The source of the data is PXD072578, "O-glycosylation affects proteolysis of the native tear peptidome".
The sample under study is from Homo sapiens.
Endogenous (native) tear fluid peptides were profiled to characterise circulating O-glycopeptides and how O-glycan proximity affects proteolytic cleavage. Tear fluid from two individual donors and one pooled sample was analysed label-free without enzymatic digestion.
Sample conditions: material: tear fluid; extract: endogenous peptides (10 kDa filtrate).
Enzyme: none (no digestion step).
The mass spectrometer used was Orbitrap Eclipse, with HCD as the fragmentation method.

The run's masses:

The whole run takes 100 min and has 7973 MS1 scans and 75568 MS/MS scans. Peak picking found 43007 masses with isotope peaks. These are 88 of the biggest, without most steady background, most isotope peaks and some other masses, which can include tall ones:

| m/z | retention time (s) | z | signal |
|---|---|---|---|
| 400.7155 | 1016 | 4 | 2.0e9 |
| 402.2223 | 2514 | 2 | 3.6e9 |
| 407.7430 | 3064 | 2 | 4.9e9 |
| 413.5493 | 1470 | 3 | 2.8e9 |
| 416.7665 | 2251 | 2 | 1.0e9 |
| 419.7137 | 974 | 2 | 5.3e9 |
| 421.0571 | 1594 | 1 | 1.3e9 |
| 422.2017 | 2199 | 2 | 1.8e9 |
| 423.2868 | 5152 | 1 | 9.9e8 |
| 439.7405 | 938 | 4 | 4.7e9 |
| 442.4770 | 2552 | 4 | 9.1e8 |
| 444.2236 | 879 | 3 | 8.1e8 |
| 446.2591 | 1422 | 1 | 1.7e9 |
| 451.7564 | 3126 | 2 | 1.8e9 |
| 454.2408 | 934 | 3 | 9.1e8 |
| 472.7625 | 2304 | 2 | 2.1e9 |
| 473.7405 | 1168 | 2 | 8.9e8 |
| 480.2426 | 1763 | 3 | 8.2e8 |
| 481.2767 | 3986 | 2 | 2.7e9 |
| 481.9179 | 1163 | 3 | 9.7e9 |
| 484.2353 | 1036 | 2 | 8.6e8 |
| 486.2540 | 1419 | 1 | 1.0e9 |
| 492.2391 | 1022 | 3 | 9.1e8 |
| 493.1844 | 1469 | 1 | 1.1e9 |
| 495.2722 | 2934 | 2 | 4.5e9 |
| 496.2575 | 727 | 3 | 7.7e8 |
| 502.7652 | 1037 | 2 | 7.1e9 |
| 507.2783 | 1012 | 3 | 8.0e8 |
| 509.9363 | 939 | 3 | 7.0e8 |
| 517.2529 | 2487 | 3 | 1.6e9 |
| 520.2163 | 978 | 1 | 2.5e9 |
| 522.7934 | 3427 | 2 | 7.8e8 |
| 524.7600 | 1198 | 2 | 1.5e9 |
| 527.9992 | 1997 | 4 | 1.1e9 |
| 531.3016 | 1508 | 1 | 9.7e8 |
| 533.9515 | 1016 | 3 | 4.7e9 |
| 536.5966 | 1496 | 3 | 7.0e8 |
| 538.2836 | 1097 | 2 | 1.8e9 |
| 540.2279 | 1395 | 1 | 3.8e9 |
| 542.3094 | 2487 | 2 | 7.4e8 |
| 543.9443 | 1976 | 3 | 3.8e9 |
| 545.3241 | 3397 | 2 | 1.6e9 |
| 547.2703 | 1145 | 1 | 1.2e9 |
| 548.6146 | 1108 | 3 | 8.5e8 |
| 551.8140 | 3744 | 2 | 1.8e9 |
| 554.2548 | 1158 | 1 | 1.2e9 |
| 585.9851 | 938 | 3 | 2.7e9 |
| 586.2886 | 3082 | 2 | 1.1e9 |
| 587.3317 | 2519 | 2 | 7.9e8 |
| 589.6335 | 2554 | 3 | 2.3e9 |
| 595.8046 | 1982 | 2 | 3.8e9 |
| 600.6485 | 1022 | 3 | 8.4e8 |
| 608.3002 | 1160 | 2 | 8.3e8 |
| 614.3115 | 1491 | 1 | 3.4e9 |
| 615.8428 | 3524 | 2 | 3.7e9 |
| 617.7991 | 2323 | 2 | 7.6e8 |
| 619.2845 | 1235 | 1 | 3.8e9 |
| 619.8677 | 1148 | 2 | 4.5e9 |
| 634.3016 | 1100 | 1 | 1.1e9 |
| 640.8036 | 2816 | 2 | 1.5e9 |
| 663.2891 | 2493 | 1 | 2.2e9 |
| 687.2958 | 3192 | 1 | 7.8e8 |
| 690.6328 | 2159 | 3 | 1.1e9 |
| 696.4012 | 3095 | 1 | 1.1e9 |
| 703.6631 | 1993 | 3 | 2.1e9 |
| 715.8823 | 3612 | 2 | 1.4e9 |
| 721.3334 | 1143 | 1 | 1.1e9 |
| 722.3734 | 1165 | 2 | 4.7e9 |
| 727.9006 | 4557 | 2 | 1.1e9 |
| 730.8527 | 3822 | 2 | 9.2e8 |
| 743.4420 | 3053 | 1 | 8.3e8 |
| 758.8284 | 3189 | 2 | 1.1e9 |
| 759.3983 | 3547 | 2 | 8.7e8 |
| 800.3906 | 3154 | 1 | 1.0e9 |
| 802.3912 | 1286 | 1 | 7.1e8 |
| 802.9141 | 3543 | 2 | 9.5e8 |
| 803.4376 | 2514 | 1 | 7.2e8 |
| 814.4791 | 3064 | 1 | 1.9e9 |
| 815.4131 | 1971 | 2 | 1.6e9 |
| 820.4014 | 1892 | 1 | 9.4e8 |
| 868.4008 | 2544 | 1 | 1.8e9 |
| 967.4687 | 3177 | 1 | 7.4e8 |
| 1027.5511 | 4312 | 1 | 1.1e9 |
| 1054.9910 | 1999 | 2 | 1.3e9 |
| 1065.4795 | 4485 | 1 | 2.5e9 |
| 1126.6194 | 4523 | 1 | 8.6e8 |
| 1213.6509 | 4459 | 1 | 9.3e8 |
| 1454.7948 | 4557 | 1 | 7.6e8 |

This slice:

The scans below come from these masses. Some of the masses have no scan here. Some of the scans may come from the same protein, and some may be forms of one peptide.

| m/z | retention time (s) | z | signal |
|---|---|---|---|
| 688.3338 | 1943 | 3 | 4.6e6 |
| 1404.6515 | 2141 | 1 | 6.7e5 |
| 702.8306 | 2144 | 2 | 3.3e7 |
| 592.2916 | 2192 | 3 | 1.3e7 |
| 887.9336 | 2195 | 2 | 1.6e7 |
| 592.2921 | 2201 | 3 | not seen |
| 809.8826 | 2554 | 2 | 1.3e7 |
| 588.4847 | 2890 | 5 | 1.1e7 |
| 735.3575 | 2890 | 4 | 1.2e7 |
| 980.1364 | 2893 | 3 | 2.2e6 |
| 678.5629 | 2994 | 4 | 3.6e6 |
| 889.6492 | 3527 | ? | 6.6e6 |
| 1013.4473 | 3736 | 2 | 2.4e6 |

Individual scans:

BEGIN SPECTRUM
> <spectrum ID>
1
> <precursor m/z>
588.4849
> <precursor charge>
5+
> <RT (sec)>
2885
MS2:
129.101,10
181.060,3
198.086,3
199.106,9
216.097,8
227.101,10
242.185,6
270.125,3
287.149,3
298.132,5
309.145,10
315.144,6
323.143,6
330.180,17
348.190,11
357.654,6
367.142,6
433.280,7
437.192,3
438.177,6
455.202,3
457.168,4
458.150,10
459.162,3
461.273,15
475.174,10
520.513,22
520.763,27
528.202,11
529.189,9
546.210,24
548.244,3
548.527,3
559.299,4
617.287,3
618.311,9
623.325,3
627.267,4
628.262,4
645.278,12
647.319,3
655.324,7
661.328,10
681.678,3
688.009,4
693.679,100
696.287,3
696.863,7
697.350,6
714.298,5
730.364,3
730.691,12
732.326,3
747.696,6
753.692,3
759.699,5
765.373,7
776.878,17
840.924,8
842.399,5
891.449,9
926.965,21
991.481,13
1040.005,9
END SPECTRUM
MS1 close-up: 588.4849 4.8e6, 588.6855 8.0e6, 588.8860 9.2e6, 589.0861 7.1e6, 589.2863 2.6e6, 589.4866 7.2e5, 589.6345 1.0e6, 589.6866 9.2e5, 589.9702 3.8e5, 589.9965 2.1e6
Possible sequences:
1. QWC[Carbamidomethyl]AVSQPEATKC[Carbamidomethyl]FQWQRNMRKV - 99%
Marked peaks: int. SQ-H2O at 198.086 | int. PE-CO at 199.106 | int. SQ at 216.097 | int. PE at 227.101 | a2 at 287.149 | b2 at 315.144 | b3-H2O at 457.168 | b3-NH3 at 458.150 | b3 at 475.174 | b4-H2O at 528.202 | b4-NH3 at 529.189 | b4 at 546.210 | y8 2+ at 559.299 | y14 3+ at 618.311 | y9 2+ at 623.325 | b5-H2O at 627.267 | b5-NH3 at 628.262 | b5 at 645.278 | y15 3+ at 661.328 | y16 3+ at 693.679 | y10 2+ at 696.863 | b6-H2O at 714.298 | y18 3+ at 765.373 | y11 2+ at 776.878 | y12 2+ at 840.924 | y13 2+ at 891.449 | y14 2+ at 926.965 | y15 2+ at 991.481 | y16 2+ at 1040.005

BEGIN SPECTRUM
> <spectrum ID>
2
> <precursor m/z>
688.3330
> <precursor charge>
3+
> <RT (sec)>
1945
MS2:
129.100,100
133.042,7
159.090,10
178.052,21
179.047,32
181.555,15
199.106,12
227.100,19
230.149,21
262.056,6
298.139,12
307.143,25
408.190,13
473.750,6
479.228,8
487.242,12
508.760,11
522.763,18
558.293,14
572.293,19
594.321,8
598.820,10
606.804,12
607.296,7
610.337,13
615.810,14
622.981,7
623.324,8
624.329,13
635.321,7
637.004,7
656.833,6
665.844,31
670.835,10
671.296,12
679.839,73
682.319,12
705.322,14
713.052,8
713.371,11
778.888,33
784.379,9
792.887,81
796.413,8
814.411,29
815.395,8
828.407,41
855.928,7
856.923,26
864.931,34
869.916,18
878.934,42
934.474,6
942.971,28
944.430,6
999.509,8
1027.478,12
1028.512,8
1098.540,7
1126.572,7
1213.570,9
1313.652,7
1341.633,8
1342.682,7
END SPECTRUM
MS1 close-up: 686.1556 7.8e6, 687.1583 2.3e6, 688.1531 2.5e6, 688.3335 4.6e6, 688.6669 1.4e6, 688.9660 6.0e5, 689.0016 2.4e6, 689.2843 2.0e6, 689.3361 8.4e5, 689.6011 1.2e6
Possible sequences:
1. RRSVQWC[Carbamidomethyl]AVSQPEATKC[Carbamidomethyl] - 99%
Marked peaks: immonium C(cam) at 133.042 | immonium W at 159.090 | y1 at 179.047 | int. TK at 230.149 | int. PEA at 298.139 | y2 at 307.143 | y3 at 408.190 | y4 at 479.228 | b7 2+ at 487.242 | b8 2+ at 522.763 | b9 2+ at 572.293 | b10-H2O 2+ at 606.804 | b10-NH3 2+ at 607.296 | b5-NH3 at 610.337 | b10 2+ at 615.810 | b11-H2O 2+ at 670.835 | b11 2+ at 679.839 | y6 at 705.322 | b13-NH3 2+ at 784.379 | b13 2+ at 792.887 | b6-NH3 at 796.413 | b14 2+ at 828.407 | b15-H2O 2+ at 869.916 | b15 2+ at 878.934 | b16 2+ at 942.971 | b8-NH3 at 1027.478 | b11-NH3 at 1341.633

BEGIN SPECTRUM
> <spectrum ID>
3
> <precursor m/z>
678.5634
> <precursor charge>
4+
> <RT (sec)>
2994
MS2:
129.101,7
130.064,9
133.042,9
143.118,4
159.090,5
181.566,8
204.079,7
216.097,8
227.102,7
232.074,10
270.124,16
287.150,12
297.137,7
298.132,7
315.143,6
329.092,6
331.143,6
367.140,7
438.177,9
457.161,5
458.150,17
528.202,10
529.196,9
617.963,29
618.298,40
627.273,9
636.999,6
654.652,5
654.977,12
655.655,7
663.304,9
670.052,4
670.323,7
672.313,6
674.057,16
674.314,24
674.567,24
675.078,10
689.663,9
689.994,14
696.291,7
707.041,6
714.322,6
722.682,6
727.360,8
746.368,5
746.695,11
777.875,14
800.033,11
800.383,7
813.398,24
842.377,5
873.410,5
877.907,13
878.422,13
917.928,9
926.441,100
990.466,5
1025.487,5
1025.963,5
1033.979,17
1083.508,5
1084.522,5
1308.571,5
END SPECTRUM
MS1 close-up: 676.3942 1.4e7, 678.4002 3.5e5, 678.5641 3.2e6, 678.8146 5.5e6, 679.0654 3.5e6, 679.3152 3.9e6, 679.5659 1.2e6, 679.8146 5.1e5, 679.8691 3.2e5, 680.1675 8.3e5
Against scan 1, this peptide measures about 227.16 Da lighter. Shared peaks include that scan's b2. Shifted by that mass, divided by the ion's charge: scan 1's y11 2+ to 663.304 (y9 2+ here), y13 2+ to 777.875 (y11 2+ here), y14 2+ to 813.398 (y12 2+ here), y15 2+ to 877.907 (y13 2+ here), y16 2+ to 926.441 (y14 2+ here).
Possible sequences:
1. QWC[Carbamidomethyl]AVSQPEATKC[Carbamidomethyl]FQWQRNMR - 99%
Marked peaks: immonium C(cam) at 133.042 | immonium W at 159.090 | int. C[Carbamidomethyl]A-CO at 204.079 | int. SQ at 216.097 | int. PE at 227.102 | int. C[Carbamidomethyl]A at 232.074 | a2 at 287.150 | b2-H2O at 297.137 | b2 at 315.143 | int. C[Carbamidomethyl]AV at 331.143 | b3-H2O at 457.161 | b3-NH3 at 458.150 | b4-H2O at 528.202 | b4-NH3 at 529.196 | y14 3+ at 617.963 | y14 3+ isotope at 618.298 | b5-H2O at 627.273 | y9 2+ at 663.304 | parent-H2O 4+ at 674.057 | parent-NH3 4+ at 674.314 | parent-NH3 4+ isotope at 674.567 | y16 3+ at 689.663 | y16 3+ isotope at 689.994 | y17 3+ at 722.682 | y10 2+ at 727.360 | y18 3+ at 746.368 | y11 2+ at 777.875 | y12 2+ at 813.398 | b7-H2O at 842.377 | y6-NH3 at 873.410 | y13 2+ at 877.907 | y14-NH3 2+ at 917.928 | y14 2+ at 926.441 | y15 2+ at 990.466 | y16-NH3 2+ at 1025.487 | y16 2+ at 1033.979 | y17 2+ at 1083.508 | y9-NH3 at 1308.571

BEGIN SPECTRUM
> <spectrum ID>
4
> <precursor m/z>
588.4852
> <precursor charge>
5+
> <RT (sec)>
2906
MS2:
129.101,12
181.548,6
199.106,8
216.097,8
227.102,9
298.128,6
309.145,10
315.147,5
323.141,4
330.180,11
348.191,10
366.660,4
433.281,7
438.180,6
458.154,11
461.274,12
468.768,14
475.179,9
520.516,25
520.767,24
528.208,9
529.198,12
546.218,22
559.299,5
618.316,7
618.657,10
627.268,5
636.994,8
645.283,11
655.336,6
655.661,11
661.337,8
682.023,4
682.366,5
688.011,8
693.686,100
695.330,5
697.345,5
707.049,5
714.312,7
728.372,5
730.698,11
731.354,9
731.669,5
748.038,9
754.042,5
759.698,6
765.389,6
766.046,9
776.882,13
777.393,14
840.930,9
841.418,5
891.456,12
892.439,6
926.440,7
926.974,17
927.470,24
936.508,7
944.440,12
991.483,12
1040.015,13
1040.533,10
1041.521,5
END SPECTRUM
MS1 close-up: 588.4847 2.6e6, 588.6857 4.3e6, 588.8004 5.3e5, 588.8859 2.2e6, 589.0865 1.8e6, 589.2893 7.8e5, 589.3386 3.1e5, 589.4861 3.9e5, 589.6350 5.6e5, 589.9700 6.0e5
Same precursor as scan 1 and at about the same time. Shared peaks include that scan's y13 2+, y14 2+, y14 3+, y15 2+, y15 3+, y16 2+, y16 3+ and y18 3+.
Possible sequences:
1. QWC[Carbamidomethyl]AVSQPEATKC[Carbamidomethyl]FQWQRNMRKV - 99%
Marked peaks: int. PE-CO at 199.106 | int. SQ at 216.097 | int. PE at 227.102 | b2 at 315.147 | b3-NH3 at 458.154 | b3 at 475.179 | b4-H2O at 528.208 | b4 at 546.218 | y8 2+ at 559.299 | y14 3+ at 618.316 | b5-H2O at 627.268 | b5 at 645.283 | y15 3+ at 661.337 | y16 3+ at 693.686 | b6-H2O at 714.312 | y18 3+ at 765.389 | y11 2+ at 776.882 | y12 2+ at 840.930 | y13 2+ at 891.456 | y14 2+ at 926.974 | y14 2+ isotope at 927.470 | y15 2+ at 991.483 | y16 2+ at 1040.015

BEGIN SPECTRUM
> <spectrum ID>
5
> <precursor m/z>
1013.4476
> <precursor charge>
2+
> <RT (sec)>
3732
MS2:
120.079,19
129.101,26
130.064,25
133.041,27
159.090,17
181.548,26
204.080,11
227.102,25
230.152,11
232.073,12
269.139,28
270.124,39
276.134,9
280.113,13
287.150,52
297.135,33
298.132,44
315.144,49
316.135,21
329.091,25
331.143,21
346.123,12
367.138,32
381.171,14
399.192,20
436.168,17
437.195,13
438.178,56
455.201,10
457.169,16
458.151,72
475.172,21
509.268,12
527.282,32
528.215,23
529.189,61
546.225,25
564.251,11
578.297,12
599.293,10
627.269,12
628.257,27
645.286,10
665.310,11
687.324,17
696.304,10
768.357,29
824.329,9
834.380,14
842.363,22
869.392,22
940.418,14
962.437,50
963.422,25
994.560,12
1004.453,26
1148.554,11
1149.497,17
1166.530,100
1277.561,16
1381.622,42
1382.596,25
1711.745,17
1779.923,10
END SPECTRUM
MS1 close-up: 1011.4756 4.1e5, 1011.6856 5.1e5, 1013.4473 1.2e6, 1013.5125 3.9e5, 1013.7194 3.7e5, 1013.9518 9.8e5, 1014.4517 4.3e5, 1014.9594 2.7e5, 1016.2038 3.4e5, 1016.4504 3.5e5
Against scan 1, the neutral mass is about 912.51 Da lighter. Shared peaks include that scan's b2, b3 and b5.
Possible sequences:
1. QWC[Carbamidomethyl]AVSQPEATKC[Carbamidomethyl]FQW - 90%
Marked peaks: immonium F at 120.079 | immonium C(cam) at 133.041 | immonium W at 159.090 | int. C[Carbamidomethyl]A-CO at 204.080 | int. PE at 227.102 | int. C[Carbamidomethyl]A at 232.073 | int. FQ at 276.134 | a2 at 287.150 | b2-H2O at 297.135 | b2 at 315.144 | y2-NH3 at 316.135 | int. C[Carbamidomethyl]AV at 331.143 | b3-H2O at 457.169 | b3-NH3 at 458.151 | b3 at 475.172 | int. PEATK at 527.282 | b4-NH3 at 529.189 | b5-H2O at 627.269 | b5-NH3 at 628.257 | b5 at 645.286 | y5 at 768.357 | b7-H2O at 842.363 | y6 at 869.392 | y7 at 940.418 | parent-H2O 2+ at 1004.453 | y9-NH3 at 1149.497 | y9 at 1166.530 | y10-NH3 at 1277.561 | y11 at 1381.622 | y14 at 1711.745

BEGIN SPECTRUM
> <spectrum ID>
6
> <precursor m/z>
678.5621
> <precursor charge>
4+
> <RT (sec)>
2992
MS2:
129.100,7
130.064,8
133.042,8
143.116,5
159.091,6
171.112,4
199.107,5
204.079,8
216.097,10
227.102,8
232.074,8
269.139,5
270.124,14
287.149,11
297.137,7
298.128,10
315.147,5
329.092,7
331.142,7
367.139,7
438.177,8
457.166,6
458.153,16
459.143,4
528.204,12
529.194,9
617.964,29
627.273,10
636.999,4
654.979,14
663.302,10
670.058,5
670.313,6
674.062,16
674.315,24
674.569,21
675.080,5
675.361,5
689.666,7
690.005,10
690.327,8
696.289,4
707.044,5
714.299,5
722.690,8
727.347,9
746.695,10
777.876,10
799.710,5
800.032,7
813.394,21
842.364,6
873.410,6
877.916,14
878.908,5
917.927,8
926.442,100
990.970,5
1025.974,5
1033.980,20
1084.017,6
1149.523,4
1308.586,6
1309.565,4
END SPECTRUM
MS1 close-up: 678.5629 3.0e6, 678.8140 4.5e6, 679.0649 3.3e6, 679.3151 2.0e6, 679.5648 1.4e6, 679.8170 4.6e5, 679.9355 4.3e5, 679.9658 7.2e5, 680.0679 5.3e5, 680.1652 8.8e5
The same precursor as scan 3 and at about the same time. The peaks in common include that scan's y11 2+, y12 2+, y13 2+, y14 2+, y14 3+, y16 2+, y16 3+ and y17 3+.
Possible sequences:
1. QWC[Carbamidomethyl]AVSQPEATKC[Carbamidomethyl]FQWQRNMR - 90%
Marked peaks: immonium C(cam) at 133.042 | int. AV-CO at 143.116 | immonium W at 159.091 | int. AV at 171.112 | int. PE-CO at 199.107 | int. C[Carbamidomethyl]A-CO at 204.079 | int. SQ at 216.097 | int. PE at 227.102 | int. C[Carbamidomethyl]A at 232.074 | a2 at 287.149 | b2-H2O at 297.137 | b2 at 315.147 | int. C[Carbamidomethyl]AV at 331.142 | b3-H2O at 457.166 | b3-NH3 at 458.153 | b4-H2O at 528.204 | b4-NH3 at 529.194 | y14 3+ at 617.964 | b5-H2O at 627.273 | y9 2+ at 663.302 | parent-H2O 4+ at 674.062 | parent-NH3 4+ at 674.315 | parent-NH3 4+ isotope at 674.569 | y16 3+ at 689.666 | y16 3+ isotope at 690.005 | b6-H2O at 714.299 | y17 3+ at 722.690 | y10 2+ at 727.347 | y11 2+ at 777.876 | y19 3+ at 799.710 | y12 2+ at 813.394 | b7-H2O at 842.364 | y6-NH3 at 873.410 | y13 2+ at 877.916 | y14-NH3 2+ at 917.927 | y14 2+ at 926.442 | y16 2+ at 1033.980 | y9-NH3 at 1308.586

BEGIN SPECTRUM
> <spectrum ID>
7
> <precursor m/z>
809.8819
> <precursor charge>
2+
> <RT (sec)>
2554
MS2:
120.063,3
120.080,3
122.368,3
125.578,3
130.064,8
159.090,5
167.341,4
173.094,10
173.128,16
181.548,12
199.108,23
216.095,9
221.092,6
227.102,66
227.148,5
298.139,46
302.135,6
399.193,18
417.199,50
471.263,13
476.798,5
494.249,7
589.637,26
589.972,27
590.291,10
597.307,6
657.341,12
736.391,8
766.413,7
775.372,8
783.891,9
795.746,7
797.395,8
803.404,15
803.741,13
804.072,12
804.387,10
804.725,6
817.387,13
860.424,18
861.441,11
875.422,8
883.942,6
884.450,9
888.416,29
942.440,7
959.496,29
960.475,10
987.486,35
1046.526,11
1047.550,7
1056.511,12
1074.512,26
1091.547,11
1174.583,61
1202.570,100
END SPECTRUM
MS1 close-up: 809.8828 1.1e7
Possible sequences:
1. RSVQWC[Carbamidomethyl]AVSQPEAT - 99%
Marked peaks: immonium W at 159.090 | y2-H2O at 173.094 | int. PEA at 298.139 | y3-H2O at 302.135 | y4-H2O at 399.193 | y4 at 417.199 | b4 at 471.263 | b8 2+ at 494.249 | b5 at 657.341 | b6 at 817.387 | a7 at 860.424 | b7 at 888.416 | a8 at 959.496 | b8 at 987.486 | a9 at 1046.526 | b9-H2O at 1056.511 | b9 at 1074.512 | a10 at 1174.583 | b10 at 1202.570

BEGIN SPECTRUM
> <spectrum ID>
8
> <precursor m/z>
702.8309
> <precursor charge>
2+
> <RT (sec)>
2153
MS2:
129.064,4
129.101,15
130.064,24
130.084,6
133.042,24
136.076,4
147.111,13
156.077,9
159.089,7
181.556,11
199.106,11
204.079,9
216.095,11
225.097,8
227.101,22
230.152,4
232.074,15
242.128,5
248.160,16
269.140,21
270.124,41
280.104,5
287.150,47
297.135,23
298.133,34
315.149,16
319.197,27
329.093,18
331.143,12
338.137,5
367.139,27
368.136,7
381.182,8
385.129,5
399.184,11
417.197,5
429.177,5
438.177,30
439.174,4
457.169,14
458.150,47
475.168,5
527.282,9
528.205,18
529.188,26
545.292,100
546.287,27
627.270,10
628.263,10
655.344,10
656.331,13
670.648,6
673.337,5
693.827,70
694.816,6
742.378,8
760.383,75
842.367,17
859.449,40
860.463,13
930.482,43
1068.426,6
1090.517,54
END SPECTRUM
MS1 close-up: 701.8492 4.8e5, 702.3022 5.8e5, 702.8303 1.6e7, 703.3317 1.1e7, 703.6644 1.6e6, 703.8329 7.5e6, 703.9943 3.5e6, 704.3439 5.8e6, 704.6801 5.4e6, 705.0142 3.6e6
Compared with scan 5, this peptide measures about 621.23 Da lighter. The peaks in common include that scan's b2 and b3. Shifted by that mass: scan 5's y6 to 248.160 (y2 here), y9 to 545.292 (y5 here), y11 to 760.383 (y7 here), y14 to 1090.517 (y10 here).
Possible sequences:
1. QWC[Carbamidomethyl]AVSQPEATK - 99%
Marked peaks: y1-H2O at 129.101 | y1-NH3 at 130.084 | immonium C(cam) at 133.042 | y1 at 147.111 | immonium W at 159.089 | int. PE-CO at 199.106 | int. C[Carbamidomethyl]A-CO at 204.079 | int. PE at 227.101 | y2-H2O at 230.152 | int. C[Carbamidomethyl]A at 232.074 | y2 at 248.160 | a2 at 287.150 | b2-H2O at 297.135 | b2 at 315.149 | y3 at 319.197 | int. C[Carbamidomethyl]AV at 331.143 | int. PEAT at 399.184 | b3-H2O at 457.169 | b3-NH3 at 458.150 | b3 at 475.168 | y5-H2O at 527.282 | b4-H2O at 528.205 | b4-NH3 at 529.188 | y5 at 545.292 | b5-H2O at 627.270 | y6-H2O at 655.344 | y6-NH3 at 656.331 | parent-H2O 2+ at 693.827 | y7-H2O at 742.378 | y7 at 760.383 | b7-H2O at 842.367 | y8 at 859.449 | y9 at 930.482 | y10 at 1090.517

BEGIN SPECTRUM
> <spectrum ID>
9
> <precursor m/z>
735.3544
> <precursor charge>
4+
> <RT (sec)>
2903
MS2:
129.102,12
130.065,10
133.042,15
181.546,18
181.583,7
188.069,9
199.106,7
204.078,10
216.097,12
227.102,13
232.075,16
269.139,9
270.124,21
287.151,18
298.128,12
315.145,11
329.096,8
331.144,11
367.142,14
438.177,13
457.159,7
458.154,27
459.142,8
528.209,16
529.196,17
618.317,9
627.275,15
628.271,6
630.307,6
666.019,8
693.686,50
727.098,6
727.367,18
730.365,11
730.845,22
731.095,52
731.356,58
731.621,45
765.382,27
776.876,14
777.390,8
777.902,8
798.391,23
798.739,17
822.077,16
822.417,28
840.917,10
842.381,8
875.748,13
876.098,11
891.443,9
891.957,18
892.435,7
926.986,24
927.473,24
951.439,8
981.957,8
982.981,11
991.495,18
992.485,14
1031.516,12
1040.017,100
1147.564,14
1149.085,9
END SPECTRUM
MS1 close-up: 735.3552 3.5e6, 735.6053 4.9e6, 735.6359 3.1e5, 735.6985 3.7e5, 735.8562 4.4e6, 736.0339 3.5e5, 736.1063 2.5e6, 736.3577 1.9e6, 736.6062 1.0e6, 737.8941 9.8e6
Same neutral mass as scan 1, in a different charge state and at about the same time. The peaks in common include scan 1's y12 2+, y13 2+, y14 2+, y14 3+, y15 2+, y16 2+, y16 3+ and y18 3+.
Possible sequences:
1. QWC[Carbamidomethyl]AVSQPEATKC[Carbamidomethyl]FQWQRNMRKV - 90%
Marked peaks: immonium C(cam) at 133.042 | int. PE-CO at 199.106 | int. C[Carbamidomethyl]A-CO at 204.078 | int. SQ at 216.097 | int. PE at 227.102 | int. C[Carbamidomethyl]A at 232.075 | a2 at 287.151 | b2 at 315.145 | int. C[Carbamidomethyl]AV at 331.144 | b3-H2O at 457.159 | b3-NH3 at 458.154 | b4-H2O at 528.209 | b4-NH3 at 529.196 | y14 3+ at 618.317 | b5-H2O at 627.275 | y16 3+ at 693.686 | parent-H2O 4+ at 730.845 | parent-NH3 4+ at 731.095 | y18 3+ at 765.382 | y11 2+ at 776.876 | y19 3+ at 798.391 | y20 3+ at 822.077 | y20 3+ isotope at 822.417 | y12 2+ at 840.917 | y13 2+ at 891.443 | y14 2+ at 926.986 | y15-NH3 2+ at 982.981 | y15 2+ at 991.495 | y16-NH3 2+ at 1031.516 | y16 2+ at 1040.017 | y18 2+ at 1147.564

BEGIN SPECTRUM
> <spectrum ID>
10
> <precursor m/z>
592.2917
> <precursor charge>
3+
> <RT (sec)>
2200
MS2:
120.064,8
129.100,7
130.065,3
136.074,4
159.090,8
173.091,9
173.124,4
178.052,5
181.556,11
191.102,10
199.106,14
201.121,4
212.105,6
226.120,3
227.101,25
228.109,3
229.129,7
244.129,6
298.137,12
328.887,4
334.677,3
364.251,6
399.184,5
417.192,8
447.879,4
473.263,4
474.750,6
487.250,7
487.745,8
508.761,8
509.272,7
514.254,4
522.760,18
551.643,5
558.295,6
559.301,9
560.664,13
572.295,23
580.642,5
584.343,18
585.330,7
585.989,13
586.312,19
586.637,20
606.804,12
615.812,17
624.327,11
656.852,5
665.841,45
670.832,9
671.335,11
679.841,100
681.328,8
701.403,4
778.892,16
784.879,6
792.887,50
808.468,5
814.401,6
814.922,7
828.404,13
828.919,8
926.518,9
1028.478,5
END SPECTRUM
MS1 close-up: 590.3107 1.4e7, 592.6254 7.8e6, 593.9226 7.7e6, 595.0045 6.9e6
Compared with scan 2, the neutral mass is about 288.12 Da lighter. Recurring here: that scan's b7 2+, b8 2+, b9 2+, b10 2+, b11 2+, b13 2+ and b14 2+. Moved by the same mass: that scan's y3 to 120.064 (y1 here), y4 to 191.102 (y2 here), y6 to 417.192 (y4 here).
Possible sequences:
1. RRSVQWC[Carbamidomethyl]AVSQPEAT - 99%
Marked peaks: y1 at 120.064 | immonium W at 159.090 | y2-H2O at 173.091 | y2 at 191.102 | int. PE-CO at 199.106 | int. QP at 226.120 | int. PE at 227.101 | int. PEA at 298.137 | y4-H2O at 399.184 | y4 at 417.192 | b7 2+ at 487.250 | b8-NH3 2+ at 514.254 | b8 2+ at 522.760 | b9 2+ at 572.295 | b10-H2O 2+ at 606.804 | b10 2+ at 615.812 | b11-H2O 2+ at 670.832 | b11-NH3 2+ at 671.335 | b11 2+ at 679.841 | b13 2+ at 792.887 | b14 2+ at 828.404

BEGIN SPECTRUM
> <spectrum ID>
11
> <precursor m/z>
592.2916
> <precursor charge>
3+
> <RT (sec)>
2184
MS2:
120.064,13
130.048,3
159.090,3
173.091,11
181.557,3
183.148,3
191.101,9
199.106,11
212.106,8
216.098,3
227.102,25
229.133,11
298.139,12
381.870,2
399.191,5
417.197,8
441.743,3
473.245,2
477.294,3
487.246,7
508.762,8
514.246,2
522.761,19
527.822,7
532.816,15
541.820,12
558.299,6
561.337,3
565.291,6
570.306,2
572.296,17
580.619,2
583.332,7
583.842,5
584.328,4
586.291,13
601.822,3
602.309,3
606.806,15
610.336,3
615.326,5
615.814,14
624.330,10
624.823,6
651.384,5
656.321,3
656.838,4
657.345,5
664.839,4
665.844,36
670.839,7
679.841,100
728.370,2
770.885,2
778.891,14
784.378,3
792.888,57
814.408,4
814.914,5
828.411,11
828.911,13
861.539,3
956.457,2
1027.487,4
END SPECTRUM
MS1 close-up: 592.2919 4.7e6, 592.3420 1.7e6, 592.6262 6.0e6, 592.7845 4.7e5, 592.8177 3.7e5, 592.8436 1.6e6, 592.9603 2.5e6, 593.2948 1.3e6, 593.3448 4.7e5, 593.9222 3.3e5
The same precursor as scan 10 and at about the same time. Shared peaks include that scan's b9 2+, b10 2+, b11 2+, b13 2+, b14 2+, y1, y2 and y4.
Possible sequences:
1. RRSVQWC[Carbamidomethyl]AVSQPEAT - 99%
Marked peaks: y1 at 120.064 | immonium W at 159.090 | y2-H2O at 173.091 | y2 at 191.101 | int. PE-CO at 199.106 | int. SQ at 216.098 | int. PE at 227.102 | int. PEA at 298.139 | y4-H2O at 399.191 | y4 at 417.197 | b7 2+ at 487.246 | b8-NH3 2+ at 514.246 | b8 2+ at 522.761 | b9 2+ at 572.296 | parent-H2O 3+ at 586.291 | b10-H2O 2+ at 606.806 | b5-NH3 at 610.336 | b10 2+ at 615.814 | b11-H2O 2+ at 670.839 | b11 2+ at 679.841 | b12 2+ at 728.370 | y8-H2O at 784.378 | b13 2+ at 792.888 | b14 2+ at 828.411 | b14 2+ isotope at 828.911 | b7-NH3 at 956.457 | b8-NH3 at 1027.487

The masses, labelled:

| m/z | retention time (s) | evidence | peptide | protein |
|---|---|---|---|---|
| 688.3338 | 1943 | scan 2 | RRSVQWC[Carbamidomethyl]AVSQPEATKC[Carbamidomethyl] | LTF |
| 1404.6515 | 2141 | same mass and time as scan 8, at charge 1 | QWC[Carbamidomethyl]AVSQPEATK | LTF |
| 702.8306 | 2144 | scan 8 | QWC[Carbamidomethyl]AVSQPEATK | LTF |
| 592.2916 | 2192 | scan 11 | RRSVQWC[Carbamidomethyl]AVSQPEAT | LTF |
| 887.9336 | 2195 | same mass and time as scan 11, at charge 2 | RRSVQWC[Carbamidomethyl]AVSQPEAT | LTF |
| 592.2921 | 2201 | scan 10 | RRSVQWC[Carbamidomethyl]AVSQPEAT | LTF |
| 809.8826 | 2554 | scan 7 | RSVQWC[Carbamidomethyl]AVSQPEAT | LTF |
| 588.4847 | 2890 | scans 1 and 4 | QWC[Carbamidomethyl]AVSQPEATKC[Carbamidomethyl]FQWQRNMRKV | LTF |
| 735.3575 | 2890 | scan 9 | QWC[Carbamidomethyl]AVSQPEATKC[Carbamidomethyl]FQWQRNMRKV | LTF |
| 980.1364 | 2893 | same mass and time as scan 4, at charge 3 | QWC[Carbamidomethyl]AVSQPEATKC[Carbamidomethyl]FQWQRNMRKV | LTF |
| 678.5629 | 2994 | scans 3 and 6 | QWC[Carbamidomethyl]AVSQPEATKC[Carbamidomethyl]FQWQRNMR | LTF |
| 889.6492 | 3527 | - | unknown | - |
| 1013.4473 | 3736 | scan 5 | QWC[Carbamidomethyl]AVSQPEATKC[Carbamidomethyl]FQW | LTF |

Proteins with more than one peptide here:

- Scans 1, 2, 3, 4, 5, 6, 7, 8, 9, 10 and 11: 7 peptides of Lactotransferrin (LTF, P02788). These scans cover residues 22-48 of its 710 residues.